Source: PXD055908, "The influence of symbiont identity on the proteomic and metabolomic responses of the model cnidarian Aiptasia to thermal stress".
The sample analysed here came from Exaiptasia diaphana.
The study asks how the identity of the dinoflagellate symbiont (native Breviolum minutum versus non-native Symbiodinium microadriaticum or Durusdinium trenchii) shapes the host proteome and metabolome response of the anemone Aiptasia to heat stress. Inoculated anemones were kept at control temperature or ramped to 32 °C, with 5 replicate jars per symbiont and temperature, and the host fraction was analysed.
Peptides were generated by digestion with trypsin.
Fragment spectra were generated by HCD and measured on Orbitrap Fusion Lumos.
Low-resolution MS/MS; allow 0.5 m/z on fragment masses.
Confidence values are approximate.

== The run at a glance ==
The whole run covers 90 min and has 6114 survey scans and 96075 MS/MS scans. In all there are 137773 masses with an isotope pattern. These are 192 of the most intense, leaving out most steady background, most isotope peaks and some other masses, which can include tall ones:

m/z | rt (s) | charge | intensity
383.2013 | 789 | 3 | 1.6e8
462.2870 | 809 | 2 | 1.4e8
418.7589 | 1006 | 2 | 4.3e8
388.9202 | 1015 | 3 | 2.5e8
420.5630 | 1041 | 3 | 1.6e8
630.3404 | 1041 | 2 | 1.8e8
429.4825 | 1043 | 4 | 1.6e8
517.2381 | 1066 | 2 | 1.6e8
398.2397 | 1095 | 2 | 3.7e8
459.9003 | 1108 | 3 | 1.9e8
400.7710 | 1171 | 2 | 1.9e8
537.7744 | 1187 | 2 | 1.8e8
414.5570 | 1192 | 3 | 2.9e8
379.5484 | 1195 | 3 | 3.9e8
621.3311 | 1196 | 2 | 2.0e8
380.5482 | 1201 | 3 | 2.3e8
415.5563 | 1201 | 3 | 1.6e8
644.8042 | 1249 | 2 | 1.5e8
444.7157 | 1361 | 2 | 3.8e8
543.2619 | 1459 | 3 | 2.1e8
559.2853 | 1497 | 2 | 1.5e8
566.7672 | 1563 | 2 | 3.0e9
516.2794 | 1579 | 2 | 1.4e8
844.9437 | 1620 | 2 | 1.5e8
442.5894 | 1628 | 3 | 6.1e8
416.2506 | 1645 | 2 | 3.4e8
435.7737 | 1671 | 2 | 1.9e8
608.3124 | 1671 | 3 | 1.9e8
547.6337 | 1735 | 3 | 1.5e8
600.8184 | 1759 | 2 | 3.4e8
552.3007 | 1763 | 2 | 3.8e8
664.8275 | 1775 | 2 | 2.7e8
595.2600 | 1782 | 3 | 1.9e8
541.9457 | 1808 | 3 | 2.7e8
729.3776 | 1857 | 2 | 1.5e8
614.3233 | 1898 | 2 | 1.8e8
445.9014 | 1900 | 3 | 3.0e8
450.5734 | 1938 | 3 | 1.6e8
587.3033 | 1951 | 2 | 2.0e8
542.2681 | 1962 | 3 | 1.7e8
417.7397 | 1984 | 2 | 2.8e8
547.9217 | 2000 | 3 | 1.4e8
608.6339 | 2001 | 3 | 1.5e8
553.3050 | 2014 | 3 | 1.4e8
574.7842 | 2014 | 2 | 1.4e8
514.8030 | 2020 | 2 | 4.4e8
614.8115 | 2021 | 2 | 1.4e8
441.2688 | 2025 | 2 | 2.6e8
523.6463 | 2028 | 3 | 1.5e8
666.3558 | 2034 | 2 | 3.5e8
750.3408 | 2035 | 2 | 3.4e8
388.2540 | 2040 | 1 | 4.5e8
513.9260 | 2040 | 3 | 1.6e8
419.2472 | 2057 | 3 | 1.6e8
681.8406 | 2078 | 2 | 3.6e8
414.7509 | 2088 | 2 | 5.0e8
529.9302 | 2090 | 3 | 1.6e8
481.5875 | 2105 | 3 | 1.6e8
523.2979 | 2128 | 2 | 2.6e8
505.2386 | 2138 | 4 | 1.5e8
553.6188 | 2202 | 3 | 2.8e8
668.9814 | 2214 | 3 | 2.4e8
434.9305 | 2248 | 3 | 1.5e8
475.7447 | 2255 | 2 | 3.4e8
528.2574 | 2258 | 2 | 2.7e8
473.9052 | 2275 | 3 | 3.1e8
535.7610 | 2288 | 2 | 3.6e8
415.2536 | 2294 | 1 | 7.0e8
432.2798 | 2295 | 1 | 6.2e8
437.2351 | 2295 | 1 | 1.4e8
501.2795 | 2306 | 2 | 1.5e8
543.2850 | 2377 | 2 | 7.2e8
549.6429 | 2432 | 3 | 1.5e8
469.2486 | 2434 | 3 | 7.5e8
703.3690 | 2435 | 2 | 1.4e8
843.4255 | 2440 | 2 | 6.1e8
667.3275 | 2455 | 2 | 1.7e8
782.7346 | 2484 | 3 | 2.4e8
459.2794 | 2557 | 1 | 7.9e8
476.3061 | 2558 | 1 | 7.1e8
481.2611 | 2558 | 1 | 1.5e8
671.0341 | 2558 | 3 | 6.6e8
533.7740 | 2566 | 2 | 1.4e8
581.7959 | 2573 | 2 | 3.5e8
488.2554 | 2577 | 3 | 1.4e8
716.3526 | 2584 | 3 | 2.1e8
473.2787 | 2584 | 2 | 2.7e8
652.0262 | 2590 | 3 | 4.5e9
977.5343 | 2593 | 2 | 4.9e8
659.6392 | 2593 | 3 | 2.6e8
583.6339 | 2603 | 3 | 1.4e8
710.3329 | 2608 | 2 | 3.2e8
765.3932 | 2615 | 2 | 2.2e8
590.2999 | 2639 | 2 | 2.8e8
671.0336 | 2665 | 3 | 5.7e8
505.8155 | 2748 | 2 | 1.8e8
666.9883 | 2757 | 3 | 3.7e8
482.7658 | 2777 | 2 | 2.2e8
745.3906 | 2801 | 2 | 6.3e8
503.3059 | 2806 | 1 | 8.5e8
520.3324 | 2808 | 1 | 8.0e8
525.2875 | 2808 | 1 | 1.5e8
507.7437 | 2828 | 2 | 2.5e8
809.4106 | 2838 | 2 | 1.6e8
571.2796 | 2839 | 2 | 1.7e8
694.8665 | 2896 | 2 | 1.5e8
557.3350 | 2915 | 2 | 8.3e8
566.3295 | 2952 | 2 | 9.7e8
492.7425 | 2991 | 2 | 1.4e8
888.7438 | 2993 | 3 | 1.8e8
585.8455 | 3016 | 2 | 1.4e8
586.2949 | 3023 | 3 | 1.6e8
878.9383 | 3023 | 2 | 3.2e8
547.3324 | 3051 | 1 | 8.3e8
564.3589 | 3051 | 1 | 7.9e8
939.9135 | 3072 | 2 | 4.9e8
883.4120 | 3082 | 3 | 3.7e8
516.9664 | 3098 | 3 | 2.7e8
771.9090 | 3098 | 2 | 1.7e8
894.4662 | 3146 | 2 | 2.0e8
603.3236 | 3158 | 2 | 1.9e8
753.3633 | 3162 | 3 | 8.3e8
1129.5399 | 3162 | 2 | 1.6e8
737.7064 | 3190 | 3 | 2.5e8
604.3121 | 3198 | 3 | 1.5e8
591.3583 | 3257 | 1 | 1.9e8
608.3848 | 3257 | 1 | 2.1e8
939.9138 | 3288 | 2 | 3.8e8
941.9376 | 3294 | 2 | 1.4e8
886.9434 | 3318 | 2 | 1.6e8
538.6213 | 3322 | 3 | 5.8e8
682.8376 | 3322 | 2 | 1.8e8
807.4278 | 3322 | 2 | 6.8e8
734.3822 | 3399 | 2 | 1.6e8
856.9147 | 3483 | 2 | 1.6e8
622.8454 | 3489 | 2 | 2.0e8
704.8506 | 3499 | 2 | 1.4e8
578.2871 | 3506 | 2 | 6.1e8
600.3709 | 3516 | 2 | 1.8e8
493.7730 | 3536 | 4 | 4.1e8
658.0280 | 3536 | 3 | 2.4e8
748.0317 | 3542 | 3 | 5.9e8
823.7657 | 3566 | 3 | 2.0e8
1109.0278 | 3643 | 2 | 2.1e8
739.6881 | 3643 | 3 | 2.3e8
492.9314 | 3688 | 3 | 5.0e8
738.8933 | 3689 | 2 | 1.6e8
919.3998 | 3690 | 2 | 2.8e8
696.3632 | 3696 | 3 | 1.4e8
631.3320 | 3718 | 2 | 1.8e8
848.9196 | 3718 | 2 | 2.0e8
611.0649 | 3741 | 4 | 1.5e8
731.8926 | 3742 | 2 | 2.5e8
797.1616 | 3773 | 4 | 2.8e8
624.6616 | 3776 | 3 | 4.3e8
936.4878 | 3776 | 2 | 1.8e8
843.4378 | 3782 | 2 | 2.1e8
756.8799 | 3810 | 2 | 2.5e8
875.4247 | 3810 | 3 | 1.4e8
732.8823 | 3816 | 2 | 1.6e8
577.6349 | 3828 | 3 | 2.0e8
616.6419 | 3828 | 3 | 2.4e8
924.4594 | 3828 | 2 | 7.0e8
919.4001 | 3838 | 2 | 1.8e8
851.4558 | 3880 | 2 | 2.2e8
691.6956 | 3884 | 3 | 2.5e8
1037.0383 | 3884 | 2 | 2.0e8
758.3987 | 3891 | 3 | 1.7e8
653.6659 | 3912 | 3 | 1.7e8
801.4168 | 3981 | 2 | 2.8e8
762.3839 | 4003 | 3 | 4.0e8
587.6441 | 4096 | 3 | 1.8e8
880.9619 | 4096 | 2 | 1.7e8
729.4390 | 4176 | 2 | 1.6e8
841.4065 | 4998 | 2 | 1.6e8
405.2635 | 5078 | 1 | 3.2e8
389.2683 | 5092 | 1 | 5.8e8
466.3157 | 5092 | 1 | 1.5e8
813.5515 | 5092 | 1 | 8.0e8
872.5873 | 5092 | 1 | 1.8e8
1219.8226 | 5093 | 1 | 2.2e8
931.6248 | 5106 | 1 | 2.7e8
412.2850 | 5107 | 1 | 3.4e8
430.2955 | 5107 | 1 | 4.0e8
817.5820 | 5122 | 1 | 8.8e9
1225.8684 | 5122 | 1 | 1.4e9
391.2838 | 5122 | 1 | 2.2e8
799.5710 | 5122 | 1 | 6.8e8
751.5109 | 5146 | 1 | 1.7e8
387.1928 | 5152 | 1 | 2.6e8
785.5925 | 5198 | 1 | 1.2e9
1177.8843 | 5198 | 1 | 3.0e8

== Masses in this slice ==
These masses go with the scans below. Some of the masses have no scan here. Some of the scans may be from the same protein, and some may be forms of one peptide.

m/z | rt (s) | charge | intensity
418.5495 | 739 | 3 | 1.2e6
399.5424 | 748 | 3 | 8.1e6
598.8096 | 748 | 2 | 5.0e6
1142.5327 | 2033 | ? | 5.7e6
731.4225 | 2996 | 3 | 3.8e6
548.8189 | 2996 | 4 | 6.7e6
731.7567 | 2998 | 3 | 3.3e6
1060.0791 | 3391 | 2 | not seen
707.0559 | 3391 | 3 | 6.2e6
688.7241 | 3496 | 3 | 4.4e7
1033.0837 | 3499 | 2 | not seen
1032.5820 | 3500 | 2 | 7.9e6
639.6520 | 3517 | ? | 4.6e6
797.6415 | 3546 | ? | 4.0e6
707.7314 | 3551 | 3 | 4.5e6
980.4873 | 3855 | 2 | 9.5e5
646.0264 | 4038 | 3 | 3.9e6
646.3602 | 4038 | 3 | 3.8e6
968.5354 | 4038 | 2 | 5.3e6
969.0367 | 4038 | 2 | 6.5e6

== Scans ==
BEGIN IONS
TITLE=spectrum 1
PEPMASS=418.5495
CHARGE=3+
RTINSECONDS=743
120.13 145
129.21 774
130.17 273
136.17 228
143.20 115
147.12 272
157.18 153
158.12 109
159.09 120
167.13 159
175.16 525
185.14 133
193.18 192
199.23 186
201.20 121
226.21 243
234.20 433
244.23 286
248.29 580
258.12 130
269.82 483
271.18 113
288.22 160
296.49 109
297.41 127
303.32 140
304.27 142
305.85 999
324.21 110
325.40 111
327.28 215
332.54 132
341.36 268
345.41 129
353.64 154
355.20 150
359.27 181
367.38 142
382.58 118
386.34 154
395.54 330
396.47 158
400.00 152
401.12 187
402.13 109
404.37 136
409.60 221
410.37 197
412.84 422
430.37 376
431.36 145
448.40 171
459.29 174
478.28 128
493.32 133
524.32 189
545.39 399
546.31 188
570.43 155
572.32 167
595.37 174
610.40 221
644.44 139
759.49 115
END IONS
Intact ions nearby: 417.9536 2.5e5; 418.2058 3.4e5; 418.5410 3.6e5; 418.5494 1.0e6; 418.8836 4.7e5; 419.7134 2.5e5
What each peak is:
  157.18 y1-H2O
  175.16 y1
  248.29 b4^2+
  288.22 y2
  305.85 b5^2+
  355.20 b6^2+
  359.27 y3
  430.37 y4
  431.36 y4 iso1
  448.40 b8^2+
  478.28 b4-NH3
  545.39 y5
  546.31 y5 iso1
  610.40 b5
  644.44 y6
  759.49 y7
Top hit: GSRH(cam)DVDAALR
Confidence: 0.45
Alternative assignments: (cam)-GSRHDVDAALR [0.40]
The peaks do not settle the modification site.
From: Uncharacterized protein (A0A913YK56)

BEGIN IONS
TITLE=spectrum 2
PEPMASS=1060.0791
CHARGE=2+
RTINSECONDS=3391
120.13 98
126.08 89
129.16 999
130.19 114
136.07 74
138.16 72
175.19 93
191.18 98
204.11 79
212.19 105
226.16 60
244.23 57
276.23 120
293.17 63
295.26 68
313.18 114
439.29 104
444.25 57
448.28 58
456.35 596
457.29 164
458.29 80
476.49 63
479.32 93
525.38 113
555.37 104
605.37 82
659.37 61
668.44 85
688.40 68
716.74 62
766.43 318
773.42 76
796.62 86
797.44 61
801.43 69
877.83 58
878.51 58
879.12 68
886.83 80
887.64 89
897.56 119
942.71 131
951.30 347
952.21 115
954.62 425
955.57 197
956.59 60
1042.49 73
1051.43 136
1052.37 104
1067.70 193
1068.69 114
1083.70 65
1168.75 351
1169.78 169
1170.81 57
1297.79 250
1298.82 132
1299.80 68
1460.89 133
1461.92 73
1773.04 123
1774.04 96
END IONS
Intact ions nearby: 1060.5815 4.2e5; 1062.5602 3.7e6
What each peak is:
  120.13 imm(F)
  136.07 imm(Y)
  175.19 y1
  191.18 a2
  439.29 y4-NH3
  444.25 b4
  456.35 y4
  457.29 y4 iso1
  525.38 y10-H2O^2+
  555.37 y5
  659.37 b6
  668.44 y6
  796.62 y7
  897.56 y8
  951.30 y17^2+
  954.62 y9
  955.57 y9 iso1
  1051.43 precursor-H2O^2+
  1067.70 y10
  1068.69 y10 iso1
  1168.75 y11
  1169.78 y11 iso1
  1297.79 y12
  1298.82 y12 iso1
  1460.89 y13
  1461.92 y13 iso1
  1773.04 y16
  1774.04 y16 iso1
Top hit: AFKPNTYETLGTQLVPLAR
Confidence: 0.99
From: Uncharacterized protein (A0A913YK56)

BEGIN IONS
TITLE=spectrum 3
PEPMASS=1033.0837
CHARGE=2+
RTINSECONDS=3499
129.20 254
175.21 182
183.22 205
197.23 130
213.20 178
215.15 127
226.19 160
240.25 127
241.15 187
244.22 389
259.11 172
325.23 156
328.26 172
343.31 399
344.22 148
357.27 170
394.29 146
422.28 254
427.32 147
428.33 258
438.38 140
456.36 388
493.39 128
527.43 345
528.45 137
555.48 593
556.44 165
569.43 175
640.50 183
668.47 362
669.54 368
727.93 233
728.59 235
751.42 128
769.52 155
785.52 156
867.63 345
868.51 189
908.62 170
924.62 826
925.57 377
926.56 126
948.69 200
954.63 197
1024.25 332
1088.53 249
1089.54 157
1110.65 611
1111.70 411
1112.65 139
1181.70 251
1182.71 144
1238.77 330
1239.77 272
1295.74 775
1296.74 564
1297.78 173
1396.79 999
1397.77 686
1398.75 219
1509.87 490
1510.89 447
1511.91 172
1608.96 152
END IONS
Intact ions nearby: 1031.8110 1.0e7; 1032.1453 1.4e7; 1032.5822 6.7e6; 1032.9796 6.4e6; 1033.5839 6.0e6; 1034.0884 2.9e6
What each peak is:
  175.21 y1
  226.19 b2-H2O
  244.22 b2
  325.23 b3-H2O
  343.31 b3
  428.33 a4
  438.38 b4-H2O
  456.36 b4
  527.43 a5
  555.48 b5
  556.44 b5 iso1
  640.50 a6
  668.47 b6
  669.54 y7
  751.42 b7-H2O
  769.52 b7
  867.63 y9
  868.51 y9 iso1
  924.62 y10
  925.57 y10 iso1
  954.63 b10
  1110.65 y11
  1111.70 y11 iso1
  1181.70 y12
  1182.71 y12 iso1
  1238.77 y13
  1239.77 y13 iso1
  1295.74 y14
  1296.74 y14 iso1
  1396.79 y15
  1397.77 y15 iso1
  1509.87 y16
  1510.89 y16 iso1
  1608.96 y17
Top hit: KDVLVITGGAWGPTPAAAALR with an M+1 precursor
Confidence: 0.99
From: Uncharacterized protein (A0A913YK56)

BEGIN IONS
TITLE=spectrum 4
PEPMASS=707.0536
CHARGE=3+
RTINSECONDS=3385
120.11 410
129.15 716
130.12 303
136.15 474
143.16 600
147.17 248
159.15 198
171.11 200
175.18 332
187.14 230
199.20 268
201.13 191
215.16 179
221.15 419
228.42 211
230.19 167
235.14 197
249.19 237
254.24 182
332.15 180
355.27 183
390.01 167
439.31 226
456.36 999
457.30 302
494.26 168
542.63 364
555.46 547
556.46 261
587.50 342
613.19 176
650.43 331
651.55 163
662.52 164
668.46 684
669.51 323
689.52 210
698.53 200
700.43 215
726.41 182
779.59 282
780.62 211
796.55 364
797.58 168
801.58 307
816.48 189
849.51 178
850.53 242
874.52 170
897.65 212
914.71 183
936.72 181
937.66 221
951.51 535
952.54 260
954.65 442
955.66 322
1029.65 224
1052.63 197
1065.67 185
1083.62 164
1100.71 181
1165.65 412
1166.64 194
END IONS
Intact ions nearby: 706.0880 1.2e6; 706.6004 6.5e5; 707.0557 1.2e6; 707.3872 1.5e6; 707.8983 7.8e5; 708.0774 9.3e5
Same neutral mass as scan 2, in a different charge state and at about the same time. Recurring here: scan 2's y1, y4, y5, y6, y7, y8 and y9.
What each peak is:
  120.11 imm(F)
  136.15 imm(Y)
  175.18 y1
  201.13 b2-H2O
  439.31 y4-NH3
  456.36 y4
  457.30 y4 iso1
  555.46 y5
  556.46 y5 iso1
  650.43 y6-H2O
  651.55 y6-H2O iso1
  662.52 b12^2+
  668.46 y6
  669.51 y6 iso1
  726.41 b13^2+
  796.55 y7
  797.58 y7 iso1
  897.65 y8
  937.66 b17^2+
  951.51 b8
  952.54 b8 iso1
  954.65 y9
  955.66 y9 iso1
  1052.63 b9
  1165.65 b10
  1166.64 b10 iso1
Top hit: AFKPNTYETLGTQLVPLAR
Confidence: 0.99
From: Uncharacterized protein (A0A913YK56)

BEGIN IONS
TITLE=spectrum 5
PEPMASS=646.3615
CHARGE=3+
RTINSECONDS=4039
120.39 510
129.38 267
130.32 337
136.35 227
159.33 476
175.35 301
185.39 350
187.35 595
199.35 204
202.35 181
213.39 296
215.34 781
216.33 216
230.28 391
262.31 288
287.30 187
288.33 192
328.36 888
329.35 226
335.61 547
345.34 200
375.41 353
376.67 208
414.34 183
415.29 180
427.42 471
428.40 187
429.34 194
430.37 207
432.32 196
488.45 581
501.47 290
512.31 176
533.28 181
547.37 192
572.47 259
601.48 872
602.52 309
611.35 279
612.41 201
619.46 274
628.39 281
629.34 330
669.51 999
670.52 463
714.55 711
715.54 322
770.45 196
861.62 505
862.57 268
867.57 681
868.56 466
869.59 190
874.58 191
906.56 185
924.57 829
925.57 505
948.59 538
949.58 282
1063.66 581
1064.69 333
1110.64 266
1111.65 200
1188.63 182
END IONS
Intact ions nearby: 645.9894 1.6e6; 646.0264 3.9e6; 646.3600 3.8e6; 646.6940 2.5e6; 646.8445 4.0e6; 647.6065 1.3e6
What each peak is:
  159.33 imm(W)
  175.35 y1
  187.35 a2
  215.34 b2
  288.33 y2
  328.36 b3
  335.61 y7^2+
  427.42 b4
  428.40 b4 iso1
  430.37 y4
  501.47 y5
  572.47 y6
  669.51 y7
  670.52 y7 iso1
  770.45 y8
  861.62 y18^2+
  867.57 y9
  868.56 y9 iso1
  924.57 y10
  925.57 y10 iso1
  1110.64 y11
  1111.65 y11 iso1
Top hit: DVLVITGGAWGPTPAAAALR with an M+1 precursor
Confidence: 0.99
From: Uncharacterized protein (A0A913YK56)

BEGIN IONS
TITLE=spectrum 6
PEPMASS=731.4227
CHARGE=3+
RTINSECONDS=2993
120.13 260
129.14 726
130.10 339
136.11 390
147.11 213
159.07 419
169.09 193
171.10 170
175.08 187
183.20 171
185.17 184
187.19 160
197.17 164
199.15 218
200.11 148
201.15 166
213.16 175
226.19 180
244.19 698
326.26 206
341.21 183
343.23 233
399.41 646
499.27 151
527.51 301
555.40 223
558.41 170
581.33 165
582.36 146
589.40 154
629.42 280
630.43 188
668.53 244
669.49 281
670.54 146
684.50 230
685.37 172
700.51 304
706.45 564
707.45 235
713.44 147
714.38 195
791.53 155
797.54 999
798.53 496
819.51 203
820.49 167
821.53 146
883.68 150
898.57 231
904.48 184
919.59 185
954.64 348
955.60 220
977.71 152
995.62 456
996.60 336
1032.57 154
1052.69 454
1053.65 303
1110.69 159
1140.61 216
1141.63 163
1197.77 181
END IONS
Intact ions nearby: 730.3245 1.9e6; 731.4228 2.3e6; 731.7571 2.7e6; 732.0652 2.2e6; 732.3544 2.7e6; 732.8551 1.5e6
What each peak is:
  129.14 y1-H2O
  147.11 y1
  159.07 imm(W)
  226.19 b2-H2O
  244.19 b2
  326.26 b3-NH3
  343.23 b3
  399.41 y8^2+
  555.40 b5
  558.41 y5
  629.42 y6
  668.53 b6
  700.51 y7
  797.54 y8
  798.53 y8 iso1
  819.51 y17^2+
  883.68 b9
  898.57 y9
  954.64 b10
  955.60 b10 iso1
  995.62 y10
  996.60 y10 iso1
  1032.57 y21^2+
  1052.69 y11
  1053.65 y11 iso1
  1140.61 b11
  1141.63 b11 iso1
  1197.77 b12
Top hit: KDVLVITGGAWGPTPAAAALRK
Confidence: 0.99
From: Uncharacterized protein (A0A913YK56)

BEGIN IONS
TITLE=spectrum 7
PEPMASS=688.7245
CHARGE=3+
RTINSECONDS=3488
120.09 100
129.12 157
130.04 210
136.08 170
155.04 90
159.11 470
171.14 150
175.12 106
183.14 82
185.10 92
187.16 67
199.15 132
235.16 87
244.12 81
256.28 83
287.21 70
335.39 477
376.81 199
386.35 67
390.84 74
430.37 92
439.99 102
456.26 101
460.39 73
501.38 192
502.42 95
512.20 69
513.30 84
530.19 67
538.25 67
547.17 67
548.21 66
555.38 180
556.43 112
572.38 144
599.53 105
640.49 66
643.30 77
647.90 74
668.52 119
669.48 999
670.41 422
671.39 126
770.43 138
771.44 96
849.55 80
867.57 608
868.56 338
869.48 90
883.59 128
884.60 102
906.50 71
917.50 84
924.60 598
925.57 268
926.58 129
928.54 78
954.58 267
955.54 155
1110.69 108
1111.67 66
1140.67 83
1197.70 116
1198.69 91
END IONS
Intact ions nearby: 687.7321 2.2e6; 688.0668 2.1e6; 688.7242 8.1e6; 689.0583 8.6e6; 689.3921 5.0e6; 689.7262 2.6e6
Compared with scan 6, the neutral mass is about 128.09 Da lighter. Recurring here: that scan's b2, b5, b6, b9, b10, b11 and b12. Moved by the same mass: scan 6's y5 to 430.37 (y4 here), y6 to 501.38 (y5 here), y7 to 572.38 (y6 here), y8 to 669.48 (y7 here), y9 to 770.43 (y8 here).
What each peak is:
  159.11 imm(W)
  175.12 y1
  244.12 b2
  430.37 y4
  456.26 b4
  501.38 y5
  555.38 b5
  572.38 y6
  599.53 b12^2+
  640.49 a6
  647.90 b13^2+
  668.52 b6
  669.48 y7
  670.41 y7 iso1
  770.43 y8
  849.55 y9-H2O
  867.57 y9
  868.56 y9 iso1
  883.59 b9
  906.50 y10-H2O
  924.60 y10
  925.57 y10 iso1
  954.58 b10
  955.54 b10 iso1
  1110.69 y11
  1111.67 y11 iso1
  1140.67 b11
  1197.70 b12
  1198.69 b12 iso1
Top hit: KDVLVITGGAWGPTPAAAALR
Confidence: 0.99
From: Uncharacterized protein (A0A913YK56)

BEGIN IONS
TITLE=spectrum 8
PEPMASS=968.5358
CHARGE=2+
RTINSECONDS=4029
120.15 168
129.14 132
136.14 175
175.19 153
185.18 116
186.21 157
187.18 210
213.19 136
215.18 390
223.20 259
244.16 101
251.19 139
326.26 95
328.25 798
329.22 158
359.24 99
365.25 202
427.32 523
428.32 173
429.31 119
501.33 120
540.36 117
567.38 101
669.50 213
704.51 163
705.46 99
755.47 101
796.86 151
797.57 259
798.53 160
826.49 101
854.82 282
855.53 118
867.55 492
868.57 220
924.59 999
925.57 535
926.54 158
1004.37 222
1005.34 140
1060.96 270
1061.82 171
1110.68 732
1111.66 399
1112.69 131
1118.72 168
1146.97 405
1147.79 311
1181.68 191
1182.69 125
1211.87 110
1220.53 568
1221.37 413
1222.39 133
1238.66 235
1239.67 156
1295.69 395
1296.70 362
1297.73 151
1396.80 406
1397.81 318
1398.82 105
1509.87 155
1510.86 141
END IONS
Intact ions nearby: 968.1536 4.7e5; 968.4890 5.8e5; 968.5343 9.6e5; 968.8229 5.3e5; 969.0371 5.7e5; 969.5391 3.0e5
Compared with scan 7, the neutral mass is about 128.09 Da lighter. Recurring here: scan 7's y1, y5, y7, y9, y10 and y11. Moved by the same mass: scan 7's b4 to 328.25 (b3 here), b5 to 427.32 (b4 here), b6 to 540.36 (b5 here), b9 to 755.47 (b8 here), b10 to 826.49 (b9 here).
What each peak is:
  175.19 y1
  187.18 a2
  215.18 b2
  328.25 b3
  359.24 y3
  427.32 b4
  428.32 b4 iso1
  501.33 y5
  540.36 b5
  669.50 y7
  755.47 b8
  826.49 b9
  867.55 y9
  868.57 y9 iso1
  924.59 y10
  925.57 y10 iso1
  1110.68 y11
  1111.66 y11 iso1
  1181.68 y12
  1182.69 y12 iso1
  1238.66 y13
  1239.67 y13 iso1
  1295.69 y14
  1296.70 y14 iso1
  1396.80 y15
  1397.81 y15 iso1
  1509.87 y16
  1510.86 y16 iso1
Top hit: DVLVITGGAWGPTPAAAALR
Confidence: 0.99
From: Uncharacterized protein (A0A913YK56)

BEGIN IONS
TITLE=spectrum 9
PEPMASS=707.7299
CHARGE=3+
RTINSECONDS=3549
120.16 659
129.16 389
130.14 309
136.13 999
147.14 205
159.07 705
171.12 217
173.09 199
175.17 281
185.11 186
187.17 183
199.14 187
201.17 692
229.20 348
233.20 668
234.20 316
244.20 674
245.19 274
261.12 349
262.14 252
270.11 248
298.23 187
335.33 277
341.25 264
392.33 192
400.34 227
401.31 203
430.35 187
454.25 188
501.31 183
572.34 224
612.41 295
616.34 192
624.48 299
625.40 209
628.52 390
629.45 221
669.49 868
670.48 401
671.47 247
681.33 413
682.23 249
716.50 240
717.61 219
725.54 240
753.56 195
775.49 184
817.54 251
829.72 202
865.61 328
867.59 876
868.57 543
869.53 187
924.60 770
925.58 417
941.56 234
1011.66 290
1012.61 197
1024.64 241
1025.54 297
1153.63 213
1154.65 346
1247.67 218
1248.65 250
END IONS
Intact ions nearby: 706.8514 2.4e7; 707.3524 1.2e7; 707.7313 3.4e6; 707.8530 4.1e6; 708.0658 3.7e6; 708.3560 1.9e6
Relative to scan 7, this peptide measures about 57.02 Da heavier. Shared peaks include that scan's y1, y4, y5, y6, y7, y9 and y10. Shifted by that mass: scan 7's b5 to 612.41, b6 to 725.54, b10 to 1011.66.
What each peak is:
  159.07 imm(W)
  175.17 y1
  335.33 y7^2+
  341.25 y3-H2O
  400.34 b3
  430.35 y4
  501.31 y5
  572.34 y6
  612.41 b5
  669.49 y7
  670.48 y7 iso1
  725.54 b6
  753.56 y8-NH3
  775.49 b15^2+
  865.61 b8-H2O
  867.59 y9
  868.57 y9 iso1
  924.60 y10
  925.58 y10 iso1
  1011.66 b10
  1012.61 b10 iso1
Top hit: KD(cam)VLVITGGAWGPTPAAAALR
Confidence: 0.55
Alternative assignments: (cam)-KDVLVITGGAWGPTPAAAALR [0.10]
The peaks do not settle the modification site.
From: Uncharacterized protein (A0A913YK56), if the peptide is right

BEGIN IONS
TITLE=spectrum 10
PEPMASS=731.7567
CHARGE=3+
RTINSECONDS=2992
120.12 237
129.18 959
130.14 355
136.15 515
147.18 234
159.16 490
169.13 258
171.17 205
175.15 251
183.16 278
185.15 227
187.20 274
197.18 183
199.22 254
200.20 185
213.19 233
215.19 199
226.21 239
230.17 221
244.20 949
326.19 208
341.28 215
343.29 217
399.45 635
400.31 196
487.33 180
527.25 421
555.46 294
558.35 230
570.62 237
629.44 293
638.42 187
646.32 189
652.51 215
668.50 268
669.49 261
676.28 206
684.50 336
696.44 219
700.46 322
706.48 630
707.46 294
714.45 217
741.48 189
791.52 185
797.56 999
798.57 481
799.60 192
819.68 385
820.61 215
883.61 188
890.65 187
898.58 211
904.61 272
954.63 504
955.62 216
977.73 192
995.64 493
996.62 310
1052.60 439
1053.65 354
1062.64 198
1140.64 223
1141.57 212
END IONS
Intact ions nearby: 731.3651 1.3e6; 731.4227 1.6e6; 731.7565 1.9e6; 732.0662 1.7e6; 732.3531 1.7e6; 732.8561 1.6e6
What each peak is:
  129.18 y1-H2O
  147.18 y1
  159.16 imm(W)
  226.21 b2-H2O
  244.20 b2
  326.19 b3-NH3
  343.29 b3
  399.45 y8^2+
  487.33 y4
  527.25 y11^2+
  555.46 b5
  558.35 y5
  629.44 y6
  668.50 b6
  700.46 y7
  797.56 y8
  798.57 y8 iso1
  819.68 y17^2+
  883.61 b9
  898.58 y9
  954.63 b10
  955.62 b10 iso1
  995.64 y10
  996.62 y10 iso1
  1052.60 y11
  1053.65 y11 iso1
  1140.64 b11
Top hit: KDVLVITGGAWGPTPAAAALRK with an M+1 precursor
Confidence: 0.99
From: Uncharacterized protein (A0A913YK56)

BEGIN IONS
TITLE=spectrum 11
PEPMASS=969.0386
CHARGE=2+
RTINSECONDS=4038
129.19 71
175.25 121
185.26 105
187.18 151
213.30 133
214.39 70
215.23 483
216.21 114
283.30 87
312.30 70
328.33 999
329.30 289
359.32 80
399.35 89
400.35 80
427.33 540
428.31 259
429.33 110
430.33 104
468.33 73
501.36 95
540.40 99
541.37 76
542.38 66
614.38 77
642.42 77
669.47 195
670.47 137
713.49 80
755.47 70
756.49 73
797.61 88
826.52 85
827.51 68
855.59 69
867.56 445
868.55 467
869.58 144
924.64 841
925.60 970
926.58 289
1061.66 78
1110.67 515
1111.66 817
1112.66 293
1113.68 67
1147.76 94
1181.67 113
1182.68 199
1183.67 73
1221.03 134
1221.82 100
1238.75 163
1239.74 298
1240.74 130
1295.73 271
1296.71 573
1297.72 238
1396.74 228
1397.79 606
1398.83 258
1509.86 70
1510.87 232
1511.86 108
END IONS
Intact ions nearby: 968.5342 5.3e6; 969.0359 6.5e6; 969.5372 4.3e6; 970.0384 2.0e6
What each peak is:
  175.25 y1
  187.18 a2
  215.23 b2
  328.33 b3
  359.32 y3
  399.35 a4
  427.33 b4
  430.33 y4
  501.36 y5
  540.40 b5
  669.47 y7
  755.47 b8
  826.52 b9
  867.56 y9
  924.64 y10
  1110.67 y11
  1181.67 y12
  1238.75 y13
  1239.74 a13
  1295.73 y14
  1396.74 y15
  1509.86 y16
Top hit: DVLVITGGAWGPTPAAAALR with an M+1 precursor
Confidence: 0.99
From: Uncharacterized protein (A0A913YK56)

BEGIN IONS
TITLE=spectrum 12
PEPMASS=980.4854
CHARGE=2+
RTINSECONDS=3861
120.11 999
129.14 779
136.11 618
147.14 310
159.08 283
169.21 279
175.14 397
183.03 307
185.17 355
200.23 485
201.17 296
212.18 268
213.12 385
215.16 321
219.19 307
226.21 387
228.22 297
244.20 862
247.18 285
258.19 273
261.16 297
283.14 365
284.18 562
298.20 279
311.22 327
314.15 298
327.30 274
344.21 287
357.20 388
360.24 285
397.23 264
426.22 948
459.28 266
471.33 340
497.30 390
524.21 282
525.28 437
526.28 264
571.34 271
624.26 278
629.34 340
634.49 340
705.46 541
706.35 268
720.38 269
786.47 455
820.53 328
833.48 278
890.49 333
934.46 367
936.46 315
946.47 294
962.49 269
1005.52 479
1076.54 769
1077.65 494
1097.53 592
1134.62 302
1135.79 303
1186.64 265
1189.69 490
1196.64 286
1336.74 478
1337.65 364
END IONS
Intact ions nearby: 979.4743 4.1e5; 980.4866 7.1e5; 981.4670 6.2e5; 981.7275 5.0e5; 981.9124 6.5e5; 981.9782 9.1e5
What each peak is:
  129.14 y1-H2O
  136.11 imm(Y)
  147.14 y1
  226.21 y2-H2O
  244.20 y2
  283.14 a2
  311.22 b2
  357.20 y3
  426.22 b3
  471.33 y4
  497.30 a4
  525.28 b4
  624.26 b5
  629.34 y6
  890.49 y9
  1005.52 y10
  1076.54 y11
  1077.65 y11 iso1
  1189.69 y12
  1336.74 y13
  1337.65 y13 iso1
Top hit: FYDVVFLADSSSSANLPK
Confidence: 0.99
From: Uncharacterized protein (A0A913YK56)

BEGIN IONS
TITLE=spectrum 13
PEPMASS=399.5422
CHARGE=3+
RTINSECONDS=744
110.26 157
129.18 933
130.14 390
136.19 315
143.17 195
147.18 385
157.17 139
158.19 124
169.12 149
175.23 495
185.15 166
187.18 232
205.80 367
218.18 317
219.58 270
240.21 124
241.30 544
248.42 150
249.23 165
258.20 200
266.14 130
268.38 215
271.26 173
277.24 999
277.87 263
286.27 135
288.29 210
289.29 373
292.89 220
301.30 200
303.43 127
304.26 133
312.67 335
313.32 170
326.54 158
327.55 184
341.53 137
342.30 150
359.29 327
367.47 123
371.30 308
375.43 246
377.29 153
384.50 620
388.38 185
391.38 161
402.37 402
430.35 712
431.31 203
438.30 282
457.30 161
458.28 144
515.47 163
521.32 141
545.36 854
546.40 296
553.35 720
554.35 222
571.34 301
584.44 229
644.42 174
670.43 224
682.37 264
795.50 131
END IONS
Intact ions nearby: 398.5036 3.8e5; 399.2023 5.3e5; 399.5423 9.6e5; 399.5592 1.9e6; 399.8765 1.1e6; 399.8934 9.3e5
What each peak is:
  110.26 imm(H)
  157.17 y1-H2O
  175.23 y1
  268.38 b5-H2O^2+
  271.26 y2-NH3
  277.24 b5^2+
  288.29 y2
  301.30 b3
  342.30 y3-NH3
  359.29 y3
  375.43 b7-H2O^2+
  384.50 b7^2+
  430.35 y4
  431.31 y4 iso1
  438.30 b4
  545.36 y5
  546.40 y5 iso1
  553.35 b5
  554.35 b5 iso1
  644.42 y6
Top hit: GSRHDVDAALR
Confidence: 0.99
From: Uncharacterized protein (A0A913YK56)

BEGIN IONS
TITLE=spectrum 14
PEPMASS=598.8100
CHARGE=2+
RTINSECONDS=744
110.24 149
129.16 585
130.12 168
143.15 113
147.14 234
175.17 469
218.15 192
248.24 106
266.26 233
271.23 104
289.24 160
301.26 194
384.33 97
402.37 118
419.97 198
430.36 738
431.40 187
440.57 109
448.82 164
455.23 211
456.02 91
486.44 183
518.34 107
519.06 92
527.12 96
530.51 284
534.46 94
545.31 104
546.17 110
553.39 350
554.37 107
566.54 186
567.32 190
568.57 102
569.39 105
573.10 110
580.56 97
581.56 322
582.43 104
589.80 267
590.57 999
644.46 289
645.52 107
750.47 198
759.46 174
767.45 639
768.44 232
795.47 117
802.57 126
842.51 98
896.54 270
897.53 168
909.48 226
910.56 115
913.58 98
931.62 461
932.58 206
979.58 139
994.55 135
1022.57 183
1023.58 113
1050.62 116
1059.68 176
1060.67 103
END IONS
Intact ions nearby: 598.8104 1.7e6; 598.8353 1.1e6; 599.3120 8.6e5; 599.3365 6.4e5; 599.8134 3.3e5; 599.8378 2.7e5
Same neutral mass as scan 13, in a different charge state and at about the same time. The peaks in common include scan 13's b3, b5, y1, y4, y5 and y6.
What each peak is:
  110.24 imm(H)
  175.17 y1
  271.23 y2-NH3
  301.26 b3
  430.36 y4
  431.40 y4 iso1
  448.82 y8^2+
  545.31 y5
  553.39 b5
  554.37 b5 iso1
  589.80 precursor-H2O^2+
  644.46 y6
  645.52 y6 iso1
  750.47 b7-NH3
  759.46 y7
  767.45 b7
  768.44 b7 iso1
  896.54 y8
  897.53 y8 iso1
  909.48 b9
  910.56 b9 iso1
  994.55 a10
  1022.57 b10
  1023.58 b10 iso1
Top hit: GSRHDVDAALR
Confidence: 0.99
From: Uncharacterized protein (A0A913YK56)

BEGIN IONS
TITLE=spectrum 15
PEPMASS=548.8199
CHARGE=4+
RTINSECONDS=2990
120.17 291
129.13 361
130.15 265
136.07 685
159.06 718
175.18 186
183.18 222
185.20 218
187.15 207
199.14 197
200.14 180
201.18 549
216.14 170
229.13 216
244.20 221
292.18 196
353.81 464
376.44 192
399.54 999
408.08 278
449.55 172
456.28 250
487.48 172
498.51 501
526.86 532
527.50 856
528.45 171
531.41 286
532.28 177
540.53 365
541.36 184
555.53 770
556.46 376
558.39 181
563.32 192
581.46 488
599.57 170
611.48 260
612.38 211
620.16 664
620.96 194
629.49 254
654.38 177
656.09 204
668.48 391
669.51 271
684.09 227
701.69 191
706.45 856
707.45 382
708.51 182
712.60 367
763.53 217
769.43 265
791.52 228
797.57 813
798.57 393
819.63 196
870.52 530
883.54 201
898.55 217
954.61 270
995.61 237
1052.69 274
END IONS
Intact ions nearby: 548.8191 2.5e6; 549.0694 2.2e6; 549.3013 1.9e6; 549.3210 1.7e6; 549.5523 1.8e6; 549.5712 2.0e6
The same neutral mass as scan 6, at another charge and at about the same time. The peaks in common include that scan's y5, y6, y8, y8^2+, y9, y10, y11 and y17^2+.
What each peak is:
  129.13 y1-H2O
  159.06 imm(W)
  216.14 a2
  244.20 b2
  399.54 y8^2+
  456.28 b4
  487.48 y4
  498.51 y10^2+
  526.86 y11^2+
  555.53 b5
  556.46 b5 iso1
  558.39 y5
  599.57 b12^2+
  620.16 y12^2+
  629.49 y6
  668.48 b6
  684.09 y14^2+
  712.60 y15^2+
  769.43 b7
  797.57 y8
  798.57 y8 iso1
  819.63 y17^2+
  883.54 b9
  898.55 y9
  954.61 b10
  995.61 y10
  1052.69 y11
Top hit: KDVLVITGGAWGPTPAAAALRK
Confidence: 0.99
From: Uncharacterized protein (A0A913YK56)

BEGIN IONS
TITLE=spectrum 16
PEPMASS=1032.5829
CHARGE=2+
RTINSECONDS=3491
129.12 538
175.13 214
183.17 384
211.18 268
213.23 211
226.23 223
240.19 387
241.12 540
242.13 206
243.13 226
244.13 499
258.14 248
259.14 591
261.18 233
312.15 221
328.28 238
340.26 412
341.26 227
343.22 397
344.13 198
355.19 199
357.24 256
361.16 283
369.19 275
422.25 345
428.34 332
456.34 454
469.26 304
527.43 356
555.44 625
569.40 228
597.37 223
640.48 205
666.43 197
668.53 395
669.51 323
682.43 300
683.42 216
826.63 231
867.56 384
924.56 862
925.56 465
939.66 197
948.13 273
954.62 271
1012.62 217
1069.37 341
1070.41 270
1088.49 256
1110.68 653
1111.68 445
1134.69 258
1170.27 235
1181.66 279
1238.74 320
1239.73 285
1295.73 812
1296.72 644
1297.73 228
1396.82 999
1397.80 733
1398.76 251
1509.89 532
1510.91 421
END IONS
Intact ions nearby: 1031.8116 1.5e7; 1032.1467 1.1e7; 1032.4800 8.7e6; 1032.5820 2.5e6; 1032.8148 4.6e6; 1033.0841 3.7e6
Same neutral mass as scan 7, in a different charge state and at about the same time. Recurring here: scan 7's b4, b5, b6, b10, y1, y9, y10 and y11.
What each peak is:
  175.13 y1
  226.23 b2-H2O
  244.13 b2
  343.22 b3
  428.34 a4
  456.34 b4
  527.43 a5
  555.44 b5
  640.48 a6
  668.53 b6
  826.63 b8
  867.56 y9
  924.56 y10
  925.56 y10 iso1
  954.62 b10
  1110.68 y11
  1111.68 y11 iso1
  1181.66 y12
  1238.74 y13
  1239.73 y13 iso1
  1295.73 y14
  1296.72 y14 iso1
  1396.82 y15
  1397.80 y15 iso1
  1509.89 y16
  1510.91 y16 iso1
Top hit: KDVLVITGGAWGPTPAAAALR
Confidence: 0.99
From: Uncharacterized protein (A0A913YK56)

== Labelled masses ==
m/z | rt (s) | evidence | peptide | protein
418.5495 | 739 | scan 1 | GSRH(cam)DVDAALR (site uncertain) | Uncharacterized protein (A0A913YK56)
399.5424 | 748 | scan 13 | GSRHDVDAALR | Uncharacterized protein (A0A913YK56)
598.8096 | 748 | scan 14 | GSRHDVDAALR | Uncharacterized protein (A0A913YK56)
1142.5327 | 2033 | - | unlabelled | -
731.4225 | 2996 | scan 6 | KDVLVITGGAWGPTPAAAALRK | Uncharacterized protein (A0A913YK56)
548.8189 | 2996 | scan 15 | KDVLVITGGAWGPTPAAAALRK | Uncharacterized protein (A0A913YK56)
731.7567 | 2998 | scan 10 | KDVLVITGGAWGPTPAAAALRK with an M+1 precursor | Uncharacterized protein (A0A913YK56)
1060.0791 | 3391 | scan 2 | AFKPNTYETLGTQLVPLAR | Uncharacterized protein (A0A913YK56)
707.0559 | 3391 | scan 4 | AFKPNTYETLGTQLVPLAR | Uncharacterized protein (A0A913YK56)
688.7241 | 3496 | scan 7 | KDVLVITGGAWGPTPAAAALR | Uncharacterized protein (A0A913YK56)
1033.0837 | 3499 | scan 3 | KDVLVITGGAWGPTPAAAALR with an M+1 precursor | Uncharacterized protein (A0A913YK56)
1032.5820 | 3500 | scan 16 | KDVLVITGGAWGPTPAAAALR | Uncharacterized protein (A0A913YK56)
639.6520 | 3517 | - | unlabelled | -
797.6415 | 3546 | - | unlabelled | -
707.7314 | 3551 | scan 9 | KD(cam)VLVITGGAWGPTPAAAALR (uncertain) | Uncharacterized protein (A0A913YK56), if the peptide is right
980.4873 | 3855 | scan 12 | FYDVVFLADSSSSANLPK | Uncharacterized protein (A0A913YK56)
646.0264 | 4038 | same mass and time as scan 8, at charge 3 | DVLVITGGAWGPTPAAAALR | Uncharacterized protein (A0A913YK56)
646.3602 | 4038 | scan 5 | DVLVITGGAWGPTPAAAALR with an M+1 precursor | Uncharacterized protein (A0A913YK56)
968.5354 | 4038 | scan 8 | DVLVITGGAWGPTPAAAALR | Uncharacterized protein (A0A913YK56)
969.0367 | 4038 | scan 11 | DVLVITGGAWGPTPAAAALR with an M+1 precursor | Uncharacterized protein (A0A913YK56)

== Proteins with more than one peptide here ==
- Scans 1, 2, 3, 4, 5, 6, 7, 8, 10, 11, 12, 13, 14, 15 and 16: 6 peptides of Uncharacterized protein (A0A913YK56). These scans cover residues 7968-7985, 8129-8147, 8250-8260 and 8279-8300 of its 11210 residues. Scan 9 may belong here too.